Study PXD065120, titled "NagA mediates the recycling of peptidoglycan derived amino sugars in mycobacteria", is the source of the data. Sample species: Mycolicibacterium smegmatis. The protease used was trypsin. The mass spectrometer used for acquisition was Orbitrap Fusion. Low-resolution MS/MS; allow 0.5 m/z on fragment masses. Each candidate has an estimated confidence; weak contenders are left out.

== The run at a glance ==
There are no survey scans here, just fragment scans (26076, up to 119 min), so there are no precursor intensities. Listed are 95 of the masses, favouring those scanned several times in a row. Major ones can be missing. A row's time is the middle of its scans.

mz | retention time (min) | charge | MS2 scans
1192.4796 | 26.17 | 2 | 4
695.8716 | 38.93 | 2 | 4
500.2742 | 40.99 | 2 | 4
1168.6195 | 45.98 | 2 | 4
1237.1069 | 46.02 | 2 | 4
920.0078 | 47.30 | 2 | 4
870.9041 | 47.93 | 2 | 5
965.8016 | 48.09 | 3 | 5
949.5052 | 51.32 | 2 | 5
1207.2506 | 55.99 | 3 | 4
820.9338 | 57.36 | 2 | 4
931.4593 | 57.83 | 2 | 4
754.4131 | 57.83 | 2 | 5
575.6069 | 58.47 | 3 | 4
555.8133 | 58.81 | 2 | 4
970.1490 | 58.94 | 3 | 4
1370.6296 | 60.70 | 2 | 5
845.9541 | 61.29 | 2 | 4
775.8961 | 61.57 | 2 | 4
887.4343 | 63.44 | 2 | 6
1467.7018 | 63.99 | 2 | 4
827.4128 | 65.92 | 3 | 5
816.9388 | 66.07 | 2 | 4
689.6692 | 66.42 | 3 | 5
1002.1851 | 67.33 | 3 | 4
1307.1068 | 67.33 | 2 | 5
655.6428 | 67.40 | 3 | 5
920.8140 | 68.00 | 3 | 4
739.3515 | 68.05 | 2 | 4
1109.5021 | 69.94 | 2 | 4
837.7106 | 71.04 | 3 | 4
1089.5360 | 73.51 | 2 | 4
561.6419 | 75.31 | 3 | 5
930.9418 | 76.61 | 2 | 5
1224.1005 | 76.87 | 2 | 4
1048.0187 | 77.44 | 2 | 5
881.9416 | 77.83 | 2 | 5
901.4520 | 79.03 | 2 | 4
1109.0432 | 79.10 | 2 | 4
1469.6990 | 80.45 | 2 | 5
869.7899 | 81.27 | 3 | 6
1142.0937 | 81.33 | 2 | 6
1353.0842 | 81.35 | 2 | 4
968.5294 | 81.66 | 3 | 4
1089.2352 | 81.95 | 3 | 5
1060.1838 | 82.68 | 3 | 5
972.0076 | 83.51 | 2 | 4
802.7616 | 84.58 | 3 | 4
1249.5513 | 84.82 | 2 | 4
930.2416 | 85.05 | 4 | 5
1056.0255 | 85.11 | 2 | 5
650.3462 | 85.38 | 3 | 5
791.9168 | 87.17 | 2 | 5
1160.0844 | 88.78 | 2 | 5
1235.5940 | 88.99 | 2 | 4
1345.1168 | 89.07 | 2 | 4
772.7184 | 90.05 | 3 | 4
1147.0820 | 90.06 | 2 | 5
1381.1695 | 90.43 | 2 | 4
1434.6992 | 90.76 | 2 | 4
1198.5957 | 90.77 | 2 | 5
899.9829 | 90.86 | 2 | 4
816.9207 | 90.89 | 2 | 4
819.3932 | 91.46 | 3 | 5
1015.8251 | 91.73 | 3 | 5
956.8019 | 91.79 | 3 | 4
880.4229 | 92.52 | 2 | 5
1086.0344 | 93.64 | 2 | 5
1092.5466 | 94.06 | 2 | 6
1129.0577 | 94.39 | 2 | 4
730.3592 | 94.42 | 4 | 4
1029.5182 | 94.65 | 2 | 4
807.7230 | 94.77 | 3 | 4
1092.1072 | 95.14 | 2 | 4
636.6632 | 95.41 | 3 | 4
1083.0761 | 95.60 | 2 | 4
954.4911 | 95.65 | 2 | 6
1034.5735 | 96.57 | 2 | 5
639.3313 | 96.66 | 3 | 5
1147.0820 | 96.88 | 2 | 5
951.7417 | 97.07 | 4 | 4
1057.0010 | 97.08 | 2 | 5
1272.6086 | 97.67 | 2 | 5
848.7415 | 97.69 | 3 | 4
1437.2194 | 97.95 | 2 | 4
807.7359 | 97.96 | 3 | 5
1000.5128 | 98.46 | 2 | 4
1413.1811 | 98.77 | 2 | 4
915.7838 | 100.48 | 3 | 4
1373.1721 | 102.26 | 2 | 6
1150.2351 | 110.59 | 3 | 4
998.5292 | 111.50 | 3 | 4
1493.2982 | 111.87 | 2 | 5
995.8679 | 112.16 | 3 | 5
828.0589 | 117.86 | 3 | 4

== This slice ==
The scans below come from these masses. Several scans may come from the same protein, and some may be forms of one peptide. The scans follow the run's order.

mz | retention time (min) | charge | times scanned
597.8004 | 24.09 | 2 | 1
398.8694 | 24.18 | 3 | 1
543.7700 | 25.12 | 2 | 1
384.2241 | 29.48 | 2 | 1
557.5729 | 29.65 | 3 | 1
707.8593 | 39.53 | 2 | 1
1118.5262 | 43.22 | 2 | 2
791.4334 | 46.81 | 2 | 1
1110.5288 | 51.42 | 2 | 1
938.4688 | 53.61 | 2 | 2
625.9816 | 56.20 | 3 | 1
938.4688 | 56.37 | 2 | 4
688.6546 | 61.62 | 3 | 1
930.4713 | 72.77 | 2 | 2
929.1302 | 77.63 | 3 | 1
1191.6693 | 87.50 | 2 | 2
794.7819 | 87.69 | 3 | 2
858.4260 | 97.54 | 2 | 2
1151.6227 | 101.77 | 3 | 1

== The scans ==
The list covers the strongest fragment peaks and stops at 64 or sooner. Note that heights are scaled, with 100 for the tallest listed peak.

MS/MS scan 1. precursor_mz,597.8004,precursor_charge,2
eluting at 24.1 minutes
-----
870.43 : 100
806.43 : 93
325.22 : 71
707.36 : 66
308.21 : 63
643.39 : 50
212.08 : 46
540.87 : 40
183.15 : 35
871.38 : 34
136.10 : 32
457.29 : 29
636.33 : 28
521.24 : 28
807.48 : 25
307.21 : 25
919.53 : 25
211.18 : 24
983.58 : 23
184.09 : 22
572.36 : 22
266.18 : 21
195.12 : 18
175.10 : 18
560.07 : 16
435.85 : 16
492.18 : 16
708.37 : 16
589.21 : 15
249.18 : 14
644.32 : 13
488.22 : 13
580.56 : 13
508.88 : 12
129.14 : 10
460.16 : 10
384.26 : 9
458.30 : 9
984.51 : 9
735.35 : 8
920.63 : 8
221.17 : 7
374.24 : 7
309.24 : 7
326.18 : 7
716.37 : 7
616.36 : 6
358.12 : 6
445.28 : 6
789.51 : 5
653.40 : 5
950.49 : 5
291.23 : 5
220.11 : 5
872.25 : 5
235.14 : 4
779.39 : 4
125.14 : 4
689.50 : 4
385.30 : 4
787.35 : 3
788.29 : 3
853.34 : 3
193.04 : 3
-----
Peptide: NPLYADAM(+15.99)KR - firm, 99%
What each peak is:
y1: 175.10
y4: 521.24
y5: 636.33
y6: 707.36
y7: 870.43
y7(2+): 435.85
y8: 983.58
y8(2+): 492.18
y9(2+): 540.87
b2: 212.08
b3: 325.22
b4: 488.22
y6-H2O: 689.50
y7-NH3: 853.34
b2-NH3: 195.12
b3-H2O: 307.21
b3-NH3: 308.21
immonium Y: 136.10
y6 isotope: 708.37
y7 isotope: 871.38
y8 isotope: 984.51

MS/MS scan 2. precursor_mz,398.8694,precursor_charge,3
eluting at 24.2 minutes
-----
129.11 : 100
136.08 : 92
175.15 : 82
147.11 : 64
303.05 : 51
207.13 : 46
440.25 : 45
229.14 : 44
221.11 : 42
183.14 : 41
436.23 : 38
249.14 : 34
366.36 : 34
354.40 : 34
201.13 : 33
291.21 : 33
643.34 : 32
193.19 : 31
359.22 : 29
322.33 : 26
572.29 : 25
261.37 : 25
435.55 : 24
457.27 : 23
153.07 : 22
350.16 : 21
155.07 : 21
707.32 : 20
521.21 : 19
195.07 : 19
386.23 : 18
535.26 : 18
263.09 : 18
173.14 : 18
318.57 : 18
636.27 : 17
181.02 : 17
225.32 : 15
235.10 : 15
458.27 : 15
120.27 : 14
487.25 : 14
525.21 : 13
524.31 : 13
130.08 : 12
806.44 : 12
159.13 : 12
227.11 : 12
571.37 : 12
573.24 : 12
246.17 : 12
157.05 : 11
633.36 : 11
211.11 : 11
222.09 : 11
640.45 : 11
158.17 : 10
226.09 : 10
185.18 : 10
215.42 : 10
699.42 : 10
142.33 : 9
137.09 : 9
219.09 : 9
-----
Same neutral mass as scan 1, in a different charge state and at about the same time. Shared peaks include that scan's y1, y4, y5 and y6.
Peptide: NPLYADAM(+15.99)KR - firm, 99%
What each peak is:
y1: 175.15
y2: 303.05
y4: 521.21
y4(2+): 261.37
y5: 636.27
y5(2+): 318.57
y6: 707.32
y6(2+): 354.40
y7(3+): 291.21
b2-NH3: 195.07
immonium Y: 136.08

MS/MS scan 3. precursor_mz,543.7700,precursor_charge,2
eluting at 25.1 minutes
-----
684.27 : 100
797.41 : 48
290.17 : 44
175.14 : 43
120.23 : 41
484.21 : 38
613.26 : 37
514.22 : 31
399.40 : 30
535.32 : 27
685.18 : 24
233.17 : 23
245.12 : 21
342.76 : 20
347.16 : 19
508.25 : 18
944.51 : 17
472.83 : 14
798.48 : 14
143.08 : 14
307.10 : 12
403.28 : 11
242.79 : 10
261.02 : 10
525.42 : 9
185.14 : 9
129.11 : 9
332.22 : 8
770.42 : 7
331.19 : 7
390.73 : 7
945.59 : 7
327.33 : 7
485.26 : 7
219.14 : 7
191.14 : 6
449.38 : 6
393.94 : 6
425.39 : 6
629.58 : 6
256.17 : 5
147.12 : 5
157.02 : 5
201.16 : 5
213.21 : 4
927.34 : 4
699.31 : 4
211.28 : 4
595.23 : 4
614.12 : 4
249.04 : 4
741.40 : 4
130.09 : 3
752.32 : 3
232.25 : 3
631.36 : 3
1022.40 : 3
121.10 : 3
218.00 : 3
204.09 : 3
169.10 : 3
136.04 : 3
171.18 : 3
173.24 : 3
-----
Peptide: AAFLAEHGDR - firm, 99%
What each peak is:
y1: 175.14
y3: 347.16
y4: 484.21
y5: 613.26
y5(2+): 307.10
y6: 684.27
y6(2+): 342.76
y7: 797.41
y8: 944.51
y8(2+): 472.83
y9(2+): 508.25
b2: 143.08
b4: 403.28
y1-H2O: 157.02
y5-H2O: 595.23
y2 or b3: 290.17
y7(2+) or b8(2+): 399.40
immonium F: 120.23
y4 isotope: 485.26
y5 isotope: 614.12
y6 isotope: 685.18
y7 isotope: 798.48
y8 isotope: 945.59

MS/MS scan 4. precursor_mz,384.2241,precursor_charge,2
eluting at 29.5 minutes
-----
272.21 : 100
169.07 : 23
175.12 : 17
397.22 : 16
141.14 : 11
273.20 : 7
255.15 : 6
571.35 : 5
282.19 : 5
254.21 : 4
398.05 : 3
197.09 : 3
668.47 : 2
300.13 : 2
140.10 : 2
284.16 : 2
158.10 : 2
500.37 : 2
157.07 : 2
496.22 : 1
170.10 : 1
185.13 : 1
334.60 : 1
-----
Peptide: VPALDPR - firm, 99%
What each peak is:
y1: 175.12
y2: 272.21
y5: 571.35
y6: 668.47
b2: 197.09
y2-H2O: 254.21
y2-NH3: 255.15
a2: 169.07

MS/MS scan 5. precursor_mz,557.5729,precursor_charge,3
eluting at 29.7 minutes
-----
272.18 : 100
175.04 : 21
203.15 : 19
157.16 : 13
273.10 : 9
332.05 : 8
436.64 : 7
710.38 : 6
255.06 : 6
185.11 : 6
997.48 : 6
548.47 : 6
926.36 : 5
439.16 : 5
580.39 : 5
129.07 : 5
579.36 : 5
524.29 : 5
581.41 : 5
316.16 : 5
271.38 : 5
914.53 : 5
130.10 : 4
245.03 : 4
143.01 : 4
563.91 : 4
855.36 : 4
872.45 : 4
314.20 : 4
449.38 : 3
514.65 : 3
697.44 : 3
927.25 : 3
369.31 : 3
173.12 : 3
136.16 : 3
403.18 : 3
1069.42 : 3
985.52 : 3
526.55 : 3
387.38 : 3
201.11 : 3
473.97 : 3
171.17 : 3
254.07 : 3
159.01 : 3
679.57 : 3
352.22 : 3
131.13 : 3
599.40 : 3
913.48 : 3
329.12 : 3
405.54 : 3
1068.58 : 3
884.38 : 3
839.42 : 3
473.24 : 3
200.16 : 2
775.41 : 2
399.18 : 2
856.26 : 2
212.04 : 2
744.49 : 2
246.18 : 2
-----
Peptide: SDEAAAGTEEWHDPR - firm, 99%
What each peak is:
y2: 272.18
y4: 524.29
y5: 710.38
y6: 839.42
y8: 1069.42
y9(2+): 563.91
y10(2+): 599.40
b2: 203.15
b3: 332.05
b4: 403.18
y1-H2O: 157.16
b2-H2O: 185.11
y1 or a2: 175.04
immonium W: 159.01

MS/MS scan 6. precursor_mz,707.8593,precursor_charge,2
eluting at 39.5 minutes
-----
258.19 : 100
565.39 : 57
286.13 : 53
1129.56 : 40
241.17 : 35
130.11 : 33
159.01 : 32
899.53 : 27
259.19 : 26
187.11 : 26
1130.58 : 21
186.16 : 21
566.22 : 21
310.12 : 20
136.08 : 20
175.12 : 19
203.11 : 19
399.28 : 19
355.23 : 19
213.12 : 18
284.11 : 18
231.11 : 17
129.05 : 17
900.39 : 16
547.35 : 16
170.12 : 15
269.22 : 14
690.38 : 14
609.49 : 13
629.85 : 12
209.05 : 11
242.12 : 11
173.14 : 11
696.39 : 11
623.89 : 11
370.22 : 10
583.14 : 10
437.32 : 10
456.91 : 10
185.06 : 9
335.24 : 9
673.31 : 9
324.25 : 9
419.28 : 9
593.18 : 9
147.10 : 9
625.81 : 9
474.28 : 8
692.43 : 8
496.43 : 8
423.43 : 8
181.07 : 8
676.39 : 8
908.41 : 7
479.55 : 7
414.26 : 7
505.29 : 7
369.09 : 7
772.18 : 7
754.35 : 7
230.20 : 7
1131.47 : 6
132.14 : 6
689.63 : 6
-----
Peptide: WVTEGNYPLAHK - firm, 99%
What each peak is:
y1: 147.10
y2: 284.11
y3: 355.23
y5: 565.39
y8: 899.53
y10: 1129.56
b2: 286.13
y1-H2O: 129.05
y1-NH3: 130.11
y5-H2O: 547.35
b3-H2O: 369.09
a2: 258.19
immonium Y: 136.08
y5 isotope: 566.22
y8 isotope: 900.39
y10 isotope: 1130.58

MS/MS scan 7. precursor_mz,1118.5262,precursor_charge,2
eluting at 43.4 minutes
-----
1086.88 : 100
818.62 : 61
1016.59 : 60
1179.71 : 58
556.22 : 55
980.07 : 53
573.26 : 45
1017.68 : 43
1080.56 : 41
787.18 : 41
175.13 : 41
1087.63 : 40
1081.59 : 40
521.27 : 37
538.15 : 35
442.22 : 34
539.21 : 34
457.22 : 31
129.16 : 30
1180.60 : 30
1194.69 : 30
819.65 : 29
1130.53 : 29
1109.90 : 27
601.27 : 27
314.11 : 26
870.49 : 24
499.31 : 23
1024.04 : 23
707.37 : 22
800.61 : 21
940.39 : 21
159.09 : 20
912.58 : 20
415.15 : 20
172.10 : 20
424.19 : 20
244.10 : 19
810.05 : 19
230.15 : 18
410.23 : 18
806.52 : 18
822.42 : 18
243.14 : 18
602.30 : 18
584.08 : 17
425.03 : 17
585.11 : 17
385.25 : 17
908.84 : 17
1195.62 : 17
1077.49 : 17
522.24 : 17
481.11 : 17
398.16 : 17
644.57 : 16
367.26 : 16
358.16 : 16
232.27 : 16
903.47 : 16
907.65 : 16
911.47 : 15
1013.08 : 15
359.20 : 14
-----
Against scan 2, the neutral mass is about 1041.45 Da heavier. Shared peaks include that scan's y1, y4 and y6.
Peptide: GNADGWPDTKNPLYADAM(+15.99)KR - firm, 99%
What each peak is:
y1: 175.13
y4: 521.27
y6: 707.37
y7: 870.49
y9: 1080.56
y10: 1194.69
y14(2+): 818.62
y15(2+): 911.47
b2: 172.10
b3: 243.14
b4: 358.16
b5: 415.15
b6: 601.27
b5-NH3: 398.16
a6: 573.26
immonium W: 159.09
y4 isotope: 522.24
y10 isotope: 1195.62

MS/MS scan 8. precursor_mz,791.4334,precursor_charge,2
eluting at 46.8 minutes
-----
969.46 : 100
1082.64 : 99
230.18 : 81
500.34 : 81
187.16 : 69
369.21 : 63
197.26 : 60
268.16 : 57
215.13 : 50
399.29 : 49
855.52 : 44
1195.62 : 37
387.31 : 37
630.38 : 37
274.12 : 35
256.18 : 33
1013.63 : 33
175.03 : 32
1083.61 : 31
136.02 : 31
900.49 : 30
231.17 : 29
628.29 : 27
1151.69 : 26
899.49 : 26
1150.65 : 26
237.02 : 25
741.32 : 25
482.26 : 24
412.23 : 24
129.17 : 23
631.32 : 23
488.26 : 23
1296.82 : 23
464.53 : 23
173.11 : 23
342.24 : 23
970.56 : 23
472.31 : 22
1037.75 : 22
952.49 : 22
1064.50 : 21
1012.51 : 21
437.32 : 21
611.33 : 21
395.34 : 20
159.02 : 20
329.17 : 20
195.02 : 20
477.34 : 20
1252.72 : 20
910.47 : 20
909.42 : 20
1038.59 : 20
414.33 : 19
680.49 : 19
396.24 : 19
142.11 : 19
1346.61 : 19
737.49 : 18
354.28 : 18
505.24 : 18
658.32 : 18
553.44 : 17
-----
Peptide: ITATLLNNLQTHDK - firm, 99%
What each peak is:
y3: 399.29
y5: 628.29
y6: 741.32
y7: 855.52
y8: 969.46
y10: 1195.62
y11: 1296.82
b2: 215.13
b4: 387.31
y1-H2O: 129.17
y5-NH3: 611.33
y8-NH3: 952.49
b3-H2O: 268.16
b4-H2O: 369.21
a2: 187.16
a5: 472.31
y4-H2O or b5-H2O: 482.26
b5 or y4: 500.34
y9 or b10: 1082.64
y8 isotope: 970.56

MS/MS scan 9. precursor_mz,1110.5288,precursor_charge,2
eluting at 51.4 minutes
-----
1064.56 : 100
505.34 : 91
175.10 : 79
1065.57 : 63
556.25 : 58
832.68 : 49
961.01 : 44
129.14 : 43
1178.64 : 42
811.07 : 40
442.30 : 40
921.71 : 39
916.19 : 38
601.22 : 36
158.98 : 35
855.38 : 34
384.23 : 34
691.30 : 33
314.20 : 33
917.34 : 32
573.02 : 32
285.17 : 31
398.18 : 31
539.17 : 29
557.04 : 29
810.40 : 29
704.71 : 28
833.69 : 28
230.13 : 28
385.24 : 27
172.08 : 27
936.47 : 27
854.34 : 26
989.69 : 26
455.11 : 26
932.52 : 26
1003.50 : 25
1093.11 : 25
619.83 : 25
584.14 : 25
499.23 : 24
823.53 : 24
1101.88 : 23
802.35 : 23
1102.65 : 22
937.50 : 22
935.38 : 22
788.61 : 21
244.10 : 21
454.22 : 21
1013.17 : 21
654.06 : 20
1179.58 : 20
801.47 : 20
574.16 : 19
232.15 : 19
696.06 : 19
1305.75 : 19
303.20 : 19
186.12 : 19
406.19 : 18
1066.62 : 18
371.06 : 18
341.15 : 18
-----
Against scan 7, the neutral mass is about 15.99 Da lighter. Recurring here: scan 7's b2, b6 and y1. Moved by the same mass: scan 7's y4 to 505.34, y6 to 691.30, y7 to 854.34, y9 to 1064.56, y10 to 1178.64.
Peptide: GNADGWPDTKNPLYADAMKR - firm, 99%
What each peak is:
y1: 175.10
y2: 303.20
y4: 505.34
y6: 691.30
y7: 854.34
y9: 1064.56
y10: 1178.64
y11(2+): 654.06
y14(2+): 810.40
y17(2+): 989.69
b2: 172.08
b6: 601.22
y2-H2O: 285.17
b4-NH3: 341.15
b5-NH3: 398.18
b6-NH3: 584.14
immonium W: 158.98
y9 isotope: 1065.57
y10 isotope: 1179.58

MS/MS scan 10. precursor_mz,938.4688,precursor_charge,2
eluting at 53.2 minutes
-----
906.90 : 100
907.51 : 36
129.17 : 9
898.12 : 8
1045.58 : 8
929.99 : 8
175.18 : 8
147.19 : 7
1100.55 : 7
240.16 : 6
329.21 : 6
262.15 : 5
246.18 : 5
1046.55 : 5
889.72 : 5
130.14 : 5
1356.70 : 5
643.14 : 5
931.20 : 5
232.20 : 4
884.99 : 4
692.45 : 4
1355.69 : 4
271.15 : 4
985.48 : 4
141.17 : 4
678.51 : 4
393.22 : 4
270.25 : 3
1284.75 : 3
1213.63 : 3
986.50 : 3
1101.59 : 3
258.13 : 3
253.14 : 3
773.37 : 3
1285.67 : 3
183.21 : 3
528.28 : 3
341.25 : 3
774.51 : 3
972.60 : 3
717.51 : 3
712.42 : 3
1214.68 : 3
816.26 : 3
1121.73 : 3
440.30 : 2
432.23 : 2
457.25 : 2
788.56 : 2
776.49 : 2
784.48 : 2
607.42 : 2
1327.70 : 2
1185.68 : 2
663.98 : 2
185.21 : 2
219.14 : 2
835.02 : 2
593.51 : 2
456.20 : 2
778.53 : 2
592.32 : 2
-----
Peptide: GSLVEMRPDDLAAQM(+15.99)VK - firm, 99%
What each peak is:
y1: 147.19
y2: 246.18
y3: 393.22
y5: 592.32
y7: 776.49
b3: 258.13
b7: 773.37
b9: 985.48
b10: 1100.55
b11: 1213.63
b12: 1284.75
b13: 1355.69
y1-H2O: 129.17
b3-H2O: 240.16
a4: 329.21
a13: 1327.70
b10 isotope: 1101.59
b11 isotope: 1214.68
b12 isotope: 1285.67

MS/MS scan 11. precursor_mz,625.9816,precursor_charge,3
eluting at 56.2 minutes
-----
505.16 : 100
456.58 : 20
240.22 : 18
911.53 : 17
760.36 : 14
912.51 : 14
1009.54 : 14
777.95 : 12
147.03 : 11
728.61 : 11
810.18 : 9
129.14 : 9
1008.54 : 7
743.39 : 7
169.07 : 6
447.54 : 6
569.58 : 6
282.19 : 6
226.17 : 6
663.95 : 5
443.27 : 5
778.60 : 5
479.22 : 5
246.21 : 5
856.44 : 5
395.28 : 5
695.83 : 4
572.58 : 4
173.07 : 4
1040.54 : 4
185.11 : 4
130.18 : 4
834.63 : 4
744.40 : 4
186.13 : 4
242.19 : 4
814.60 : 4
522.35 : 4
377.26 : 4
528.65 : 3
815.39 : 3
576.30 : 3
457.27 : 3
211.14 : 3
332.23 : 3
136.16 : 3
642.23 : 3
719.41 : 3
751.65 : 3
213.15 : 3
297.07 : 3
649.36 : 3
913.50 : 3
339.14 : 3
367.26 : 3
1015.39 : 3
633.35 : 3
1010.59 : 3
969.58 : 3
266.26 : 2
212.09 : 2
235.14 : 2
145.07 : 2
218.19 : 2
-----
Peptide: GSLVEM(+15.99)RPDDLAAQMVK - firm, 98%
What each peak is:
y1: 147.03
y2: 246.21
y3: 377.26
y4: 505.16
y5: 576.30
y12(2+): 695.83
y14(2+): 810.18
b2: 145.07
b6: 633.35
y1-H2O: 129.14
y7-NH3: 743.39
b3-H2O: 240.22
b4-H2O: 339.14
y7 or y13(2+): 760.36
y7-NH3 isotope: 744.40

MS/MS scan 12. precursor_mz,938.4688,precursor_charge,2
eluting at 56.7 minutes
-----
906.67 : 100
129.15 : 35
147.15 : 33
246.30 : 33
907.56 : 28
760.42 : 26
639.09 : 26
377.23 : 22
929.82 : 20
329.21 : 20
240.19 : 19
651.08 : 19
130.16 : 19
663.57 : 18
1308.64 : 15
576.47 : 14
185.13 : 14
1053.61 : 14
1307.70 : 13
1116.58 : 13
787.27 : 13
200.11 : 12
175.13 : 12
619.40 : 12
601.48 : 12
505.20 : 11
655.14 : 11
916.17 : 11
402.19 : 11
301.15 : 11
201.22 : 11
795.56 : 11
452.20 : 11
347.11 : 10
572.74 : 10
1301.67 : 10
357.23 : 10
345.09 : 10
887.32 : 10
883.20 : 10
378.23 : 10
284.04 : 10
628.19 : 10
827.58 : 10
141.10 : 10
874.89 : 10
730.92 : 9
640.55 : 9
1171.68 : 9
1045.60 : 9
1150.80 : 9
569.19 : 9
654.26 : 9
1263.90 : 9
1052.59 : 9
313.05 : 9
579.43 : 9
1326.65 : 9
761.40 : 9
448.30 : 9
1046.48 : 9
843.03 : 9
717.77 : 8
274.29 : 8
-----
Same neutral mass as scan 11, in a different charge state. The peaks in common include that scan's y1, y2, y3, y4 and y5.
Peptide: GSLVEM(+15.99)RPDDLAAQMVK - good, 90%
What each peak is:
y1: 147.15
y2: 246.30
y3: 377.23
y4: 505.20
y5: 576.47
y7: 760.42
b4: 357.23
b10: 1116.58
y1-H2O: 129.15
b3-H2O: 240.19
a4: 329.21
precursor-H2O(2+): 929.82

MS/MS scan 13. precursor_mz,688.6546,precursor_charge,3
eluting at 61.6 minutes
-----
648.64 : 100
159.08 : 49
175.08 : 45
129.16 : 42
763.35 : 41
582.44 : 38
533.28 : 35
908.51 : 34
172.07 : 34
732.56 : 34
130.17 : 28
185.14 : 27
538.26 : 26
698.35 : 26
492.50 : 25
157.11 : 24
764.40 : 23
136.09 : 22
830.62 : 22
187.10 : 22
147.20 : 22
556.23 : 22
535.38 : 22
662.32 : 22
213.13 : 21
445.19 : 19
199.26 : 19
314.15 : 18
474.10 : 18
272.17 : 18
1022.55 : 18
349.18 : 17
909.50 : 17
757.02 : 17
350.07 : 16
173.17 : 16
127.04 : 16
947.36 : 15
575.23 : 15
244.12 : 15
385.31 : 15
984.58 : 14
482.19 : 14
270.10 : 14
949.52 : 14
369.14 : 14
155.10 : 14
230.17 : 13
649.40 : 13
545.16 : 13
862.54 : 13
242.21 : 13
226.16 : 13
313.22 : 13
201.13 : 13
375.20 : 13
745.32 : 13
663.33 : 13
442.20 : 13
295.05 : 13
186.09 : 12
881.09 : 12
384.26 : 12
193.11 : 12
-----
Against scan 9, this peptide measures about 156.10 Da lighter. Shared peaks include scan 9's b2. Moved by the same mass: scan 9's y2 to 147.20 (y1 here), y4 to 349.18 (y3 here), y6 to 535.38 (y5 here), y9 to 908.51 (y8 here), y10 to 1022.55 (y9 here).
Peptide: GNADGWPDTKNPLYADAMK - firm, 99%
What each peak is:
y1: 147.20
y3: 349.18
y3(2+): 175.08
y5: 535.38
y8: 908.51
y9: 1022.55
y13(2+): 732.56
b2: 172.07
y1-H2O: 129.16
b2-NH3: 155.10
b3-NH3: 226.16
y6 or b7: 698.35
immonium Y: 136.09
immonium W: 159.08
y8 isotope: 909.50

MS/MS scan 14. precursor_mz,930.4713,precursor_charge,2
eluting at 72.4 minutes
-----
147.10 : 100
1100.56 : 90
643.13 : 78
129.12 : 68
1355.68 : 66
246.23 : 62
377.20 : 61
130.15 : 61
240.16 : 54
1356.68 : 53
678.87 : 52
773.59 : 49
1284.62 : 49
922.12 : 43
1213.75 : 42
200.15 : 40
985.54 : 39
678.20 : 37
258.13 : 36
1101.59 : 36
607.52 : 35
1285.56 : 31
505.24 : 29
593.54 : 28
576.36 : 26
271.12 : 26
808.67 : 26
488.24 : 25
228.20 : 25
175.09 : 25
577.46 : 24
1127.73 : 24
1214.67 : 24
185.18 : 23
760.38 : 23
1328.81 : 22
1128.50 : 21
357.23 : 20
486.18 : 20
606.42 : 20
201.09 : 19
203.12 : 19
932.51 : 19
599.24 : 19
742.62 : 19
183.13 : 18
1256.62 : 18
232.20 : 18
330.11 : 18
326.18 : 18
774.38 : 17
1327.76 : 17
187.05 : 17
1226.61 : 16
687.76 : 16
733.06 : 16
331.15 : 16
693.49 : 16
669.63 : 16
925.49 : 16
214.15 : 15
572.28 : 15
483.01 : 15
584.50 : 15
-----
Relative to scan 11, the neutral mass is about 15.99 Da lighter. Recurring here: scan 11's y1, y2, y3, y4 and y5.
Peptide: GSLVEMRPDDLAAQMVK - firm, 99%
What each peak is:
y1: 147.10
y2: 246.23
y3: 377.20
y4: 505.24
y5: 576.36
y7: 760.38
b3: 258.13
b4: 357.23
b5: 486.18
b7: 773.59
b9: 985.54
b10: 1100.56
b11: 1213.75
b11(2+): 607.52
b12: 1284.62
b12(2+): 643.13
b13: 1355.68
y1-H2O: 129.12
y2-H2O: 228.20
y4-NH3: 488.24
y11-NH3: 1226.61
b3-H2O: 240.16
b6-H2O: 599.24
a12: 1256.62
b10 isotope: 1101.59
b11 isotope: 1214.67
b12 isotope: 1285.56
b13 isotope: 1356.68

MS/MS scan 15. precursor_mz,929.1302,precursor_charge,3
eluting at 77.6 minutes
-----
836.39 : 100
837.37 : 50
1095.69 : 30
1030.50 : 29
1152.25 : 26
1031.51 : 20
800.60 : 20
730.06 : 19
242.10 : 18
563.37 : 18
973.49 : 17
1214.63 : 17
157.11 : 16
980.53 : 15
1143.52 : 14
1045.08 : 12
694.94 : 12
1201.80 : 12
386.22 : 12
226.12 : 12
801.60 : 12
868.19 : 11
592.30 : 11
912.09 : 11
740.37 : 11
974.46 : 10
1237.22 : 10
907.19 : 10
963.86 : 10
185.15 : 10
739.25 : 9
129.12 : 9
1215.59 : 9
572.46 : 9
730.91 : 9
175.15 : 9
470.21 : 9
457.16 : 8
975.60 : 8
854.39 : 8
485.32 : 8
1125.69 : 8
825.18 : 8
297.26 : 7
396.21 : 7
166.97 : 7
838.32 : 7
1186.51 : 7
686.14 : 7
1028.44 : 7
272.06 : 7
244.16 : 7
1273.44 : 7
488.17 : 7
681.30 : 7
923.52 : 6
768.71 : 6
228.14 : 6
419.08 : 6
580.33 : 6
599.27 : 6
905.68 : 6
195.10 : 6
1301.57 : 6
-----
Peptide: ALGMDEDKLNVSGGAIALGHPFGMTGAR - firm, 99%
What each peak is:
y1: 175.15
y6: 592.30
y7: 739.25
y8: 836.39
y10: 1030.50
y11: 1143.52
y11(2+): 572.46
y12: 1214.63
y17(2+): 800.60
y20(2+): 963.86
y27(3+): 905.68
b2: 185.15
b3: 242.10
b5: 488.17
b11: 1186.51
b15(2+): 730.06
y2-H2O: 228.14
y4-H2O: 386.22
b5-H2O: 470.21
b6-H2O: 599.27
a2 or y1-H2O: 157.11
y19(2+) or b19(2+): 907.19
y9 or b9: 973.49
y8 isotope: 837.37
y10 isotope: 1031.51
y12 isotope: 1215.59

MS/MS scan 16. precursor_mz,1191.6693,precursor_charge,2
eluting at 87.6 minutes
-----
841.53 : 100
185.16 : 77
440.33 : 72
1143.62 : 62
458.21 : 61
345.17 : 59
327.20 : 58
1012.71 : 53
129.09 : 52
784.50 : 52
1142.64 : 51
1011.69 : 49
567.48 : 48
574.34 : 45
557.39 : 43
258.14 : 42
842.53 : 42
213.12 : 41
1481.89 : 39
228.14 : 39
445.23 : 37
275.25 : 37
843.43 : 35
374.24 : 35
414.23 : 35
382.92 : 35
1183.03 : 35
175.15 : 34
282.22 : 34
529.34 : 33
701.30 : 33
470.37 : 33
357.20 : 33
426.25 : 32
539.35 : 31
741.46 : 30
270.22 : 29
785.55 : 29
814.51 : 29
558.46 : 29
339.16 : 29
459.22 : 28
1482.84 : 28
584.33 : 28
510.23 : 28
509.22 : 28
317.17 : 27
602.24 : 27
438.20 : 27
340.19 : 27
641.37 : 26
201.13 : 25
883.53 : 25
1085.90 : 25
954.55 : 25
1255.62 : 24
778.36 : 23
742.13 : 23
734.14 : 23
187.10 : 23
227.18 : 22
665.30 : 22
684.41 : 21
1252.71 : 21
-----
Peptide: IVSTGVSGLSPEIMGLGPIEAVKK - firm, 99%
What each peak is:
y2: 275.25
y3: 374.24
y4: 445.23
y5: 574.34
y7: 784.50
y8: 841.53
y9: 954.55
y10: 1011.69
y11: 1142.64
y12: 1255.62
y14: 1481.89
y14(2+): 741.46
y22(2+): 1085.90
b2: 213.12
b5: 458.21
b6: 557.39
b8: 701.30
b9: 814.51
y1-H2O: 129.09
b3-H2O: 282.22
b5-H2O: 440.33
b6-H2O: 539.35
b10-H2O: 883.53
a2: 185.16
a6: 529.34
precursor-H2O(2+): 1183.03
y7 isotope: 785.55
y8 isotope: 842.53
y14 isotope: 1482.84

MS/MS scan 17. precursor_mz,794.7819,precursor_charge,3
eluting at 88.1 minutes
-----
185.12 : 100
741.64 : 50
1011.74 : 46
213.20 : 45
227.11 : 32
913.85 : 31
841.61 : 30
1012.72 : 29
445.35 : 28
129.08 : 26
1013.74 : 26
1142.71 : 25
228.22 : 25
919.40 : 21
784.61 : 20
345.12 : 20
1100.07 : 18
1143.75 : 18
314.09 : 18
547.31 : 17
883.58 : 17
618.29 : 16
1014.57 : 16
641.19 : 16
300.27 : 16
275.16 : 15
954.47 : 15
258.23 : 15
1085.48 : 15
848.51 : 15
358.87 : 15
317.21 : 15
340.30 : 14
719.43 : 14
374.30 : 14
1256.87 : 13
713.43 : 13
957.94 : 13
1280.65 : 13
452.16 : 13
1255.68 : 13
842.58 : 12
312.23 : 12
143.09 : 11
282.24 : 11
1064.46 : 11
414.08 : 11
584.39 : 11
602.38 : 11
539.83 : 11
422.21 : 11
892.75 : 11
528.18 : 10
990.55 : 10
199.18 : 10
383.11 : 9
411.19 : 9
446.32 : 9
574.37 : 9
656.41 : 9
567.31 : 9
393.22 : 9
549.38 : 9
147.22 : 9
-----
Same neutral mass as scan 16, at another charge and at about the same time. Shared peaks include scan 16's y4, y5, y7, y8, y10, y11, y12 and y14(2+).
Peptide: IVSTGVSGLSPEIMGLGPIEAVKK - firm, 99%
What each peak is:
y1: 147.22
y2: 275.16
y3: 374.30
y4: 445.35
y5: 574.37
y7: 784.61
y8: 841.61
y10: 1011.74
y11: 1142.71
y12: 1255.68
y14(2+): 741.64
y18(2+): 913.85
b2: 213.20
b3: 300.27
b18(2+): 848.51
y2-NH3: 258.23
b3-H2O: 282.24
b10-H2O: 883.58
a2: 185.12
y4 isotope: 446.32
y8 isotope: 842.58
y10 isotope: 1012.72
y11 isotope: 1143.75

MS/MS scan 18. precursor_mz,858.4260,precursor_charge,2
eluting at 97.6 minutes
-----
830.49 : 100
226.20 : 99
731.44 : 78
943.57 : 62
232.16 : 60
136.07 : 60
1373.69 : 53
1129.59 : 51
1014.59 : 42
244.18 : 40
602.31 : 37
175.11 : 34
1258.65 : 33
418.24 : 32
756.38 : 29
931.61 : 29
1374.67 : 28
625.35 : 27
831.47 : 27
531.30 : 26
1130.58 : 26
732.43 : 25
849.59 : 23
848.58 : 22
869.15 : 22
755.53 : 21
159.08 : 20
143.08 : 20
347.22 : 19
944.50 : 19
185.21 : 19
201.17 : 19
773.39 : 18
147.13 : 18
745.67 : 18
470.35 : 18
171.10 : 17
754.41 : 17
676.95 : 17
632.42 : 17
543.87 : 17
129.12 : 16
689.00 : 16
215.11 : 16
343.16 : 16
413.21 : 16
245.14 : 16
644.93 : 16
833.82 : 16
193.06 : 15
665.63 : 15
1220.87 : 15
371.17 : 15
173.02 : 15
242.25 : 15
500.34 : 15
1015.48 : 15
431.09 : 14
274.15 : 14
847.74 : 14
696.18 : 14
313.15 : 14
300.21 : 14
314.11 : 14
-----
Peptide: GSVVDEDALVEALADGR - firm, 99%
What each peak is:
y1: 175.11
y2: 232.16
y3: 347.22
y4: 418.24
y5: 531.30
y6: 602.31
y7: 731.44
y8: 830.49
y9: 943.57
y10: 1014.59
y11: 1129.59
y12: 1258.65
y13: 1373.69
b3: 244.18
b4: 343.16
b8: 773.39
y2-NH3: 215.11
b3-H2O: 226.20
precursor-H2O(2+): 849.59
y7 isotope: 732.43
y8 isotope: 831.47
y9 isotope: 944.50
y10 isotope: 1015.48
y11 isotope: 1130.58
y13 isotope: 1374.67

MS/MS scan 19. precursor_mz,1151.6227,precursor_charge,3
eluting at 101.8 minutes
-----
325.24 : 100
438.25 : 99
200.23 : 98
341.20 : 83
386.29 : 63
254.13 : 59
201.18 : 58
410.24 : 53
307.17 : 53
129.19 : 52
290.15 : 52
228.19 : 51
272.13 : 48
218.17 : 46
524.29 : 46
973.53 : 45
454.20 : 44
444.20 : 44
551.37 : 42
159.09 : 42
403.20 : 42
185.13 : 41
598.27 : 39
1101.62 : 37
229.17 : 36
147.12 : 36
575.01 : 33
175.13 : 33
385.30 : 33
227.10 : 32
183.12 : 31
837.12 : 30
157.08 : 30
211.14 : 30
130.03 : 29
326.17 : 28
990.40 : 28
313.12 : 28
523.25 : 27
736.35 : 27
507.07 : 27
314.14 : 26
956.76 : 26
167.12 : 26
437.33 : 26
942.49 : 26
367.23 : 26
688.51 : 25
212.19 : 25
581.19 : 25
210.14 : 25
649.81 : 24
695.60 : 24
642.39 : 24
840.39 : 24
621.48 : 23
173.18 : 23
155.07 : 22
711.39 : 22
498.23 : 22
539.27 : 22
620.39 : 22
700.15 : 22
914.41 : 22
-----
Peptide: GAQGVLQVGPLKPSLNQTLVSTYGAYVLPDGPGR - good, 90%
What each peak is:
y1: 175.13
y4: 386.29
y6: 598.27
y7: 711.39
y9: 973.53
y11: 1101.62
y11(2+): 551.37
b2: 129.19
b12(2+): 575.01
b8-NH3: 736.35

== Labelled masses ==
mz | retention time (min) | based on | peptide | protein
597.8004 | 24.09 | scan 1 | NPLYADAM(+15.99)KR | Beta-ketoadipyl CoA thiolase (A0R2Y1)
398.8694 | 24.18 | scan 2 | NPLYADAM(+15.99)KR | Beta-ketoadipyl CoA thiolase (A0R2Y1)
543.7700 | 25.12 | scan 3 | AAFLAEHGDR | D-isomer specific 2-hydroxyacid dehydrogenase (A0R5A8)
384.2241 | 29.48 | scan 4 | VPALDPR | Beta-ketoadipyl CoA thiolase (A0R2Y1)
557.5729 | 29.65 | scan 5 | SDEAAAGTEEWHDPR | Beta-ketoadipyl CoA thiolase (A0R2Y1)
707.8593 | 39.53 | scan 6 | WVTEGNYPLAHK | D-isomer specific 2-hydroxyacid dehydrogenase (A0R5A8)
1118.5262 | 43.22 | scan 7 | GNADGWPDTKNPLYADAM(+15.99)KR | Beta-ketoadipyl CoA thiolase (A0R2Y1)
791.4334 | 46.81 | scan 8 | ITATLLNNLQTHDK | Beta-ketoadipyl CoA thiolase (A0R2Y1)
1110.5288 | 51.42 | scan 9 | GNADGWPDTKNPLYADAMKR | Beta-ketoadipyl CoA thiolase (A0R2Y1)
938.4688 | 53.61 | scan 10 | GSLVEMRPDDLAAQM(+15.99)VK | Beta-ketoadipyl CoA thiolase (A0R2Y1)
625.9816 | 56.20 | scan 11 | GSLVEM(+15.99)RPDDLAAQMVK | Beta-ketoadipyl CoA thiolase (A0R2Y1)
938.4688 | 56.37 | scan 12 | GSLVEM(+15.99)RPDDLAAQMVK | Beta-ketoadipyl CoA thiolase (A0R2Y1)
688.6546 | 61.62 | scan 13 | GNADGWPDTKNPLYADAMK | Beta-ketoadipyl CoA thiolase (A0R2Y1)
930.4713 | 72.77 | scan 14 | GSLVEMRPDDLAAQMVK | Beta-ketoadipyl CoA thiolase (A0R2Y1)
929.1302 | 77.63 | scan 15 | ALGMDEDKLNVSGGAIALGHPFGMTGAR | Beta-ketoadipyl CoA thiolase (A0R2Y1)
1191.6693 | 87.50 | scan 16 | IVSTGVSGLSPEIMGLGPIEAVKK | Beta-ketoadipyl CoA thiolase (A0R2Y1)
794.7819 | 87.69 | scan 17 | IVSTGVSGLSPEIMGLGPIEAVKK | Beta-ketoadipyl CoA thiolase (A0R2Y1)
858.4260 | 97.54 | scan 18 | GSVVDEDALVEALADGR | D-isomer specific 2-hydroxyacid dehydrogenase (A0R5A8)
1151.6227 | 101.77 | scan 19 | GAQGVLQVGPLKPSLNQTLVSTYGAYVLPDGPGR | D-isomer specific 2-hydroxyacid dehydrogenase (A0R5A8)

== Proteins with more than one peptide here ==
- Scans 1, 2, 4, 5, 7, 8, 9, 10, 11, 12, 13, 14, 15, 16 and 17: 9 peptides of Beta-ketoadipyl CoA thiolase (MSMEG_5273, A0R2Y1). These scans cover residues 20-36, 42-48, 126-160, 287-310 and 341-382 of its 405 residues.
- Scans 3, 6, 18 and 19: 4 peptides of D-isomer specific 2-hydroxyacid dehydrogenase (MSMEG_6126, A0R5A8). These scans cover residues 13-56, 142-153 and 245-261 of its 337 residues.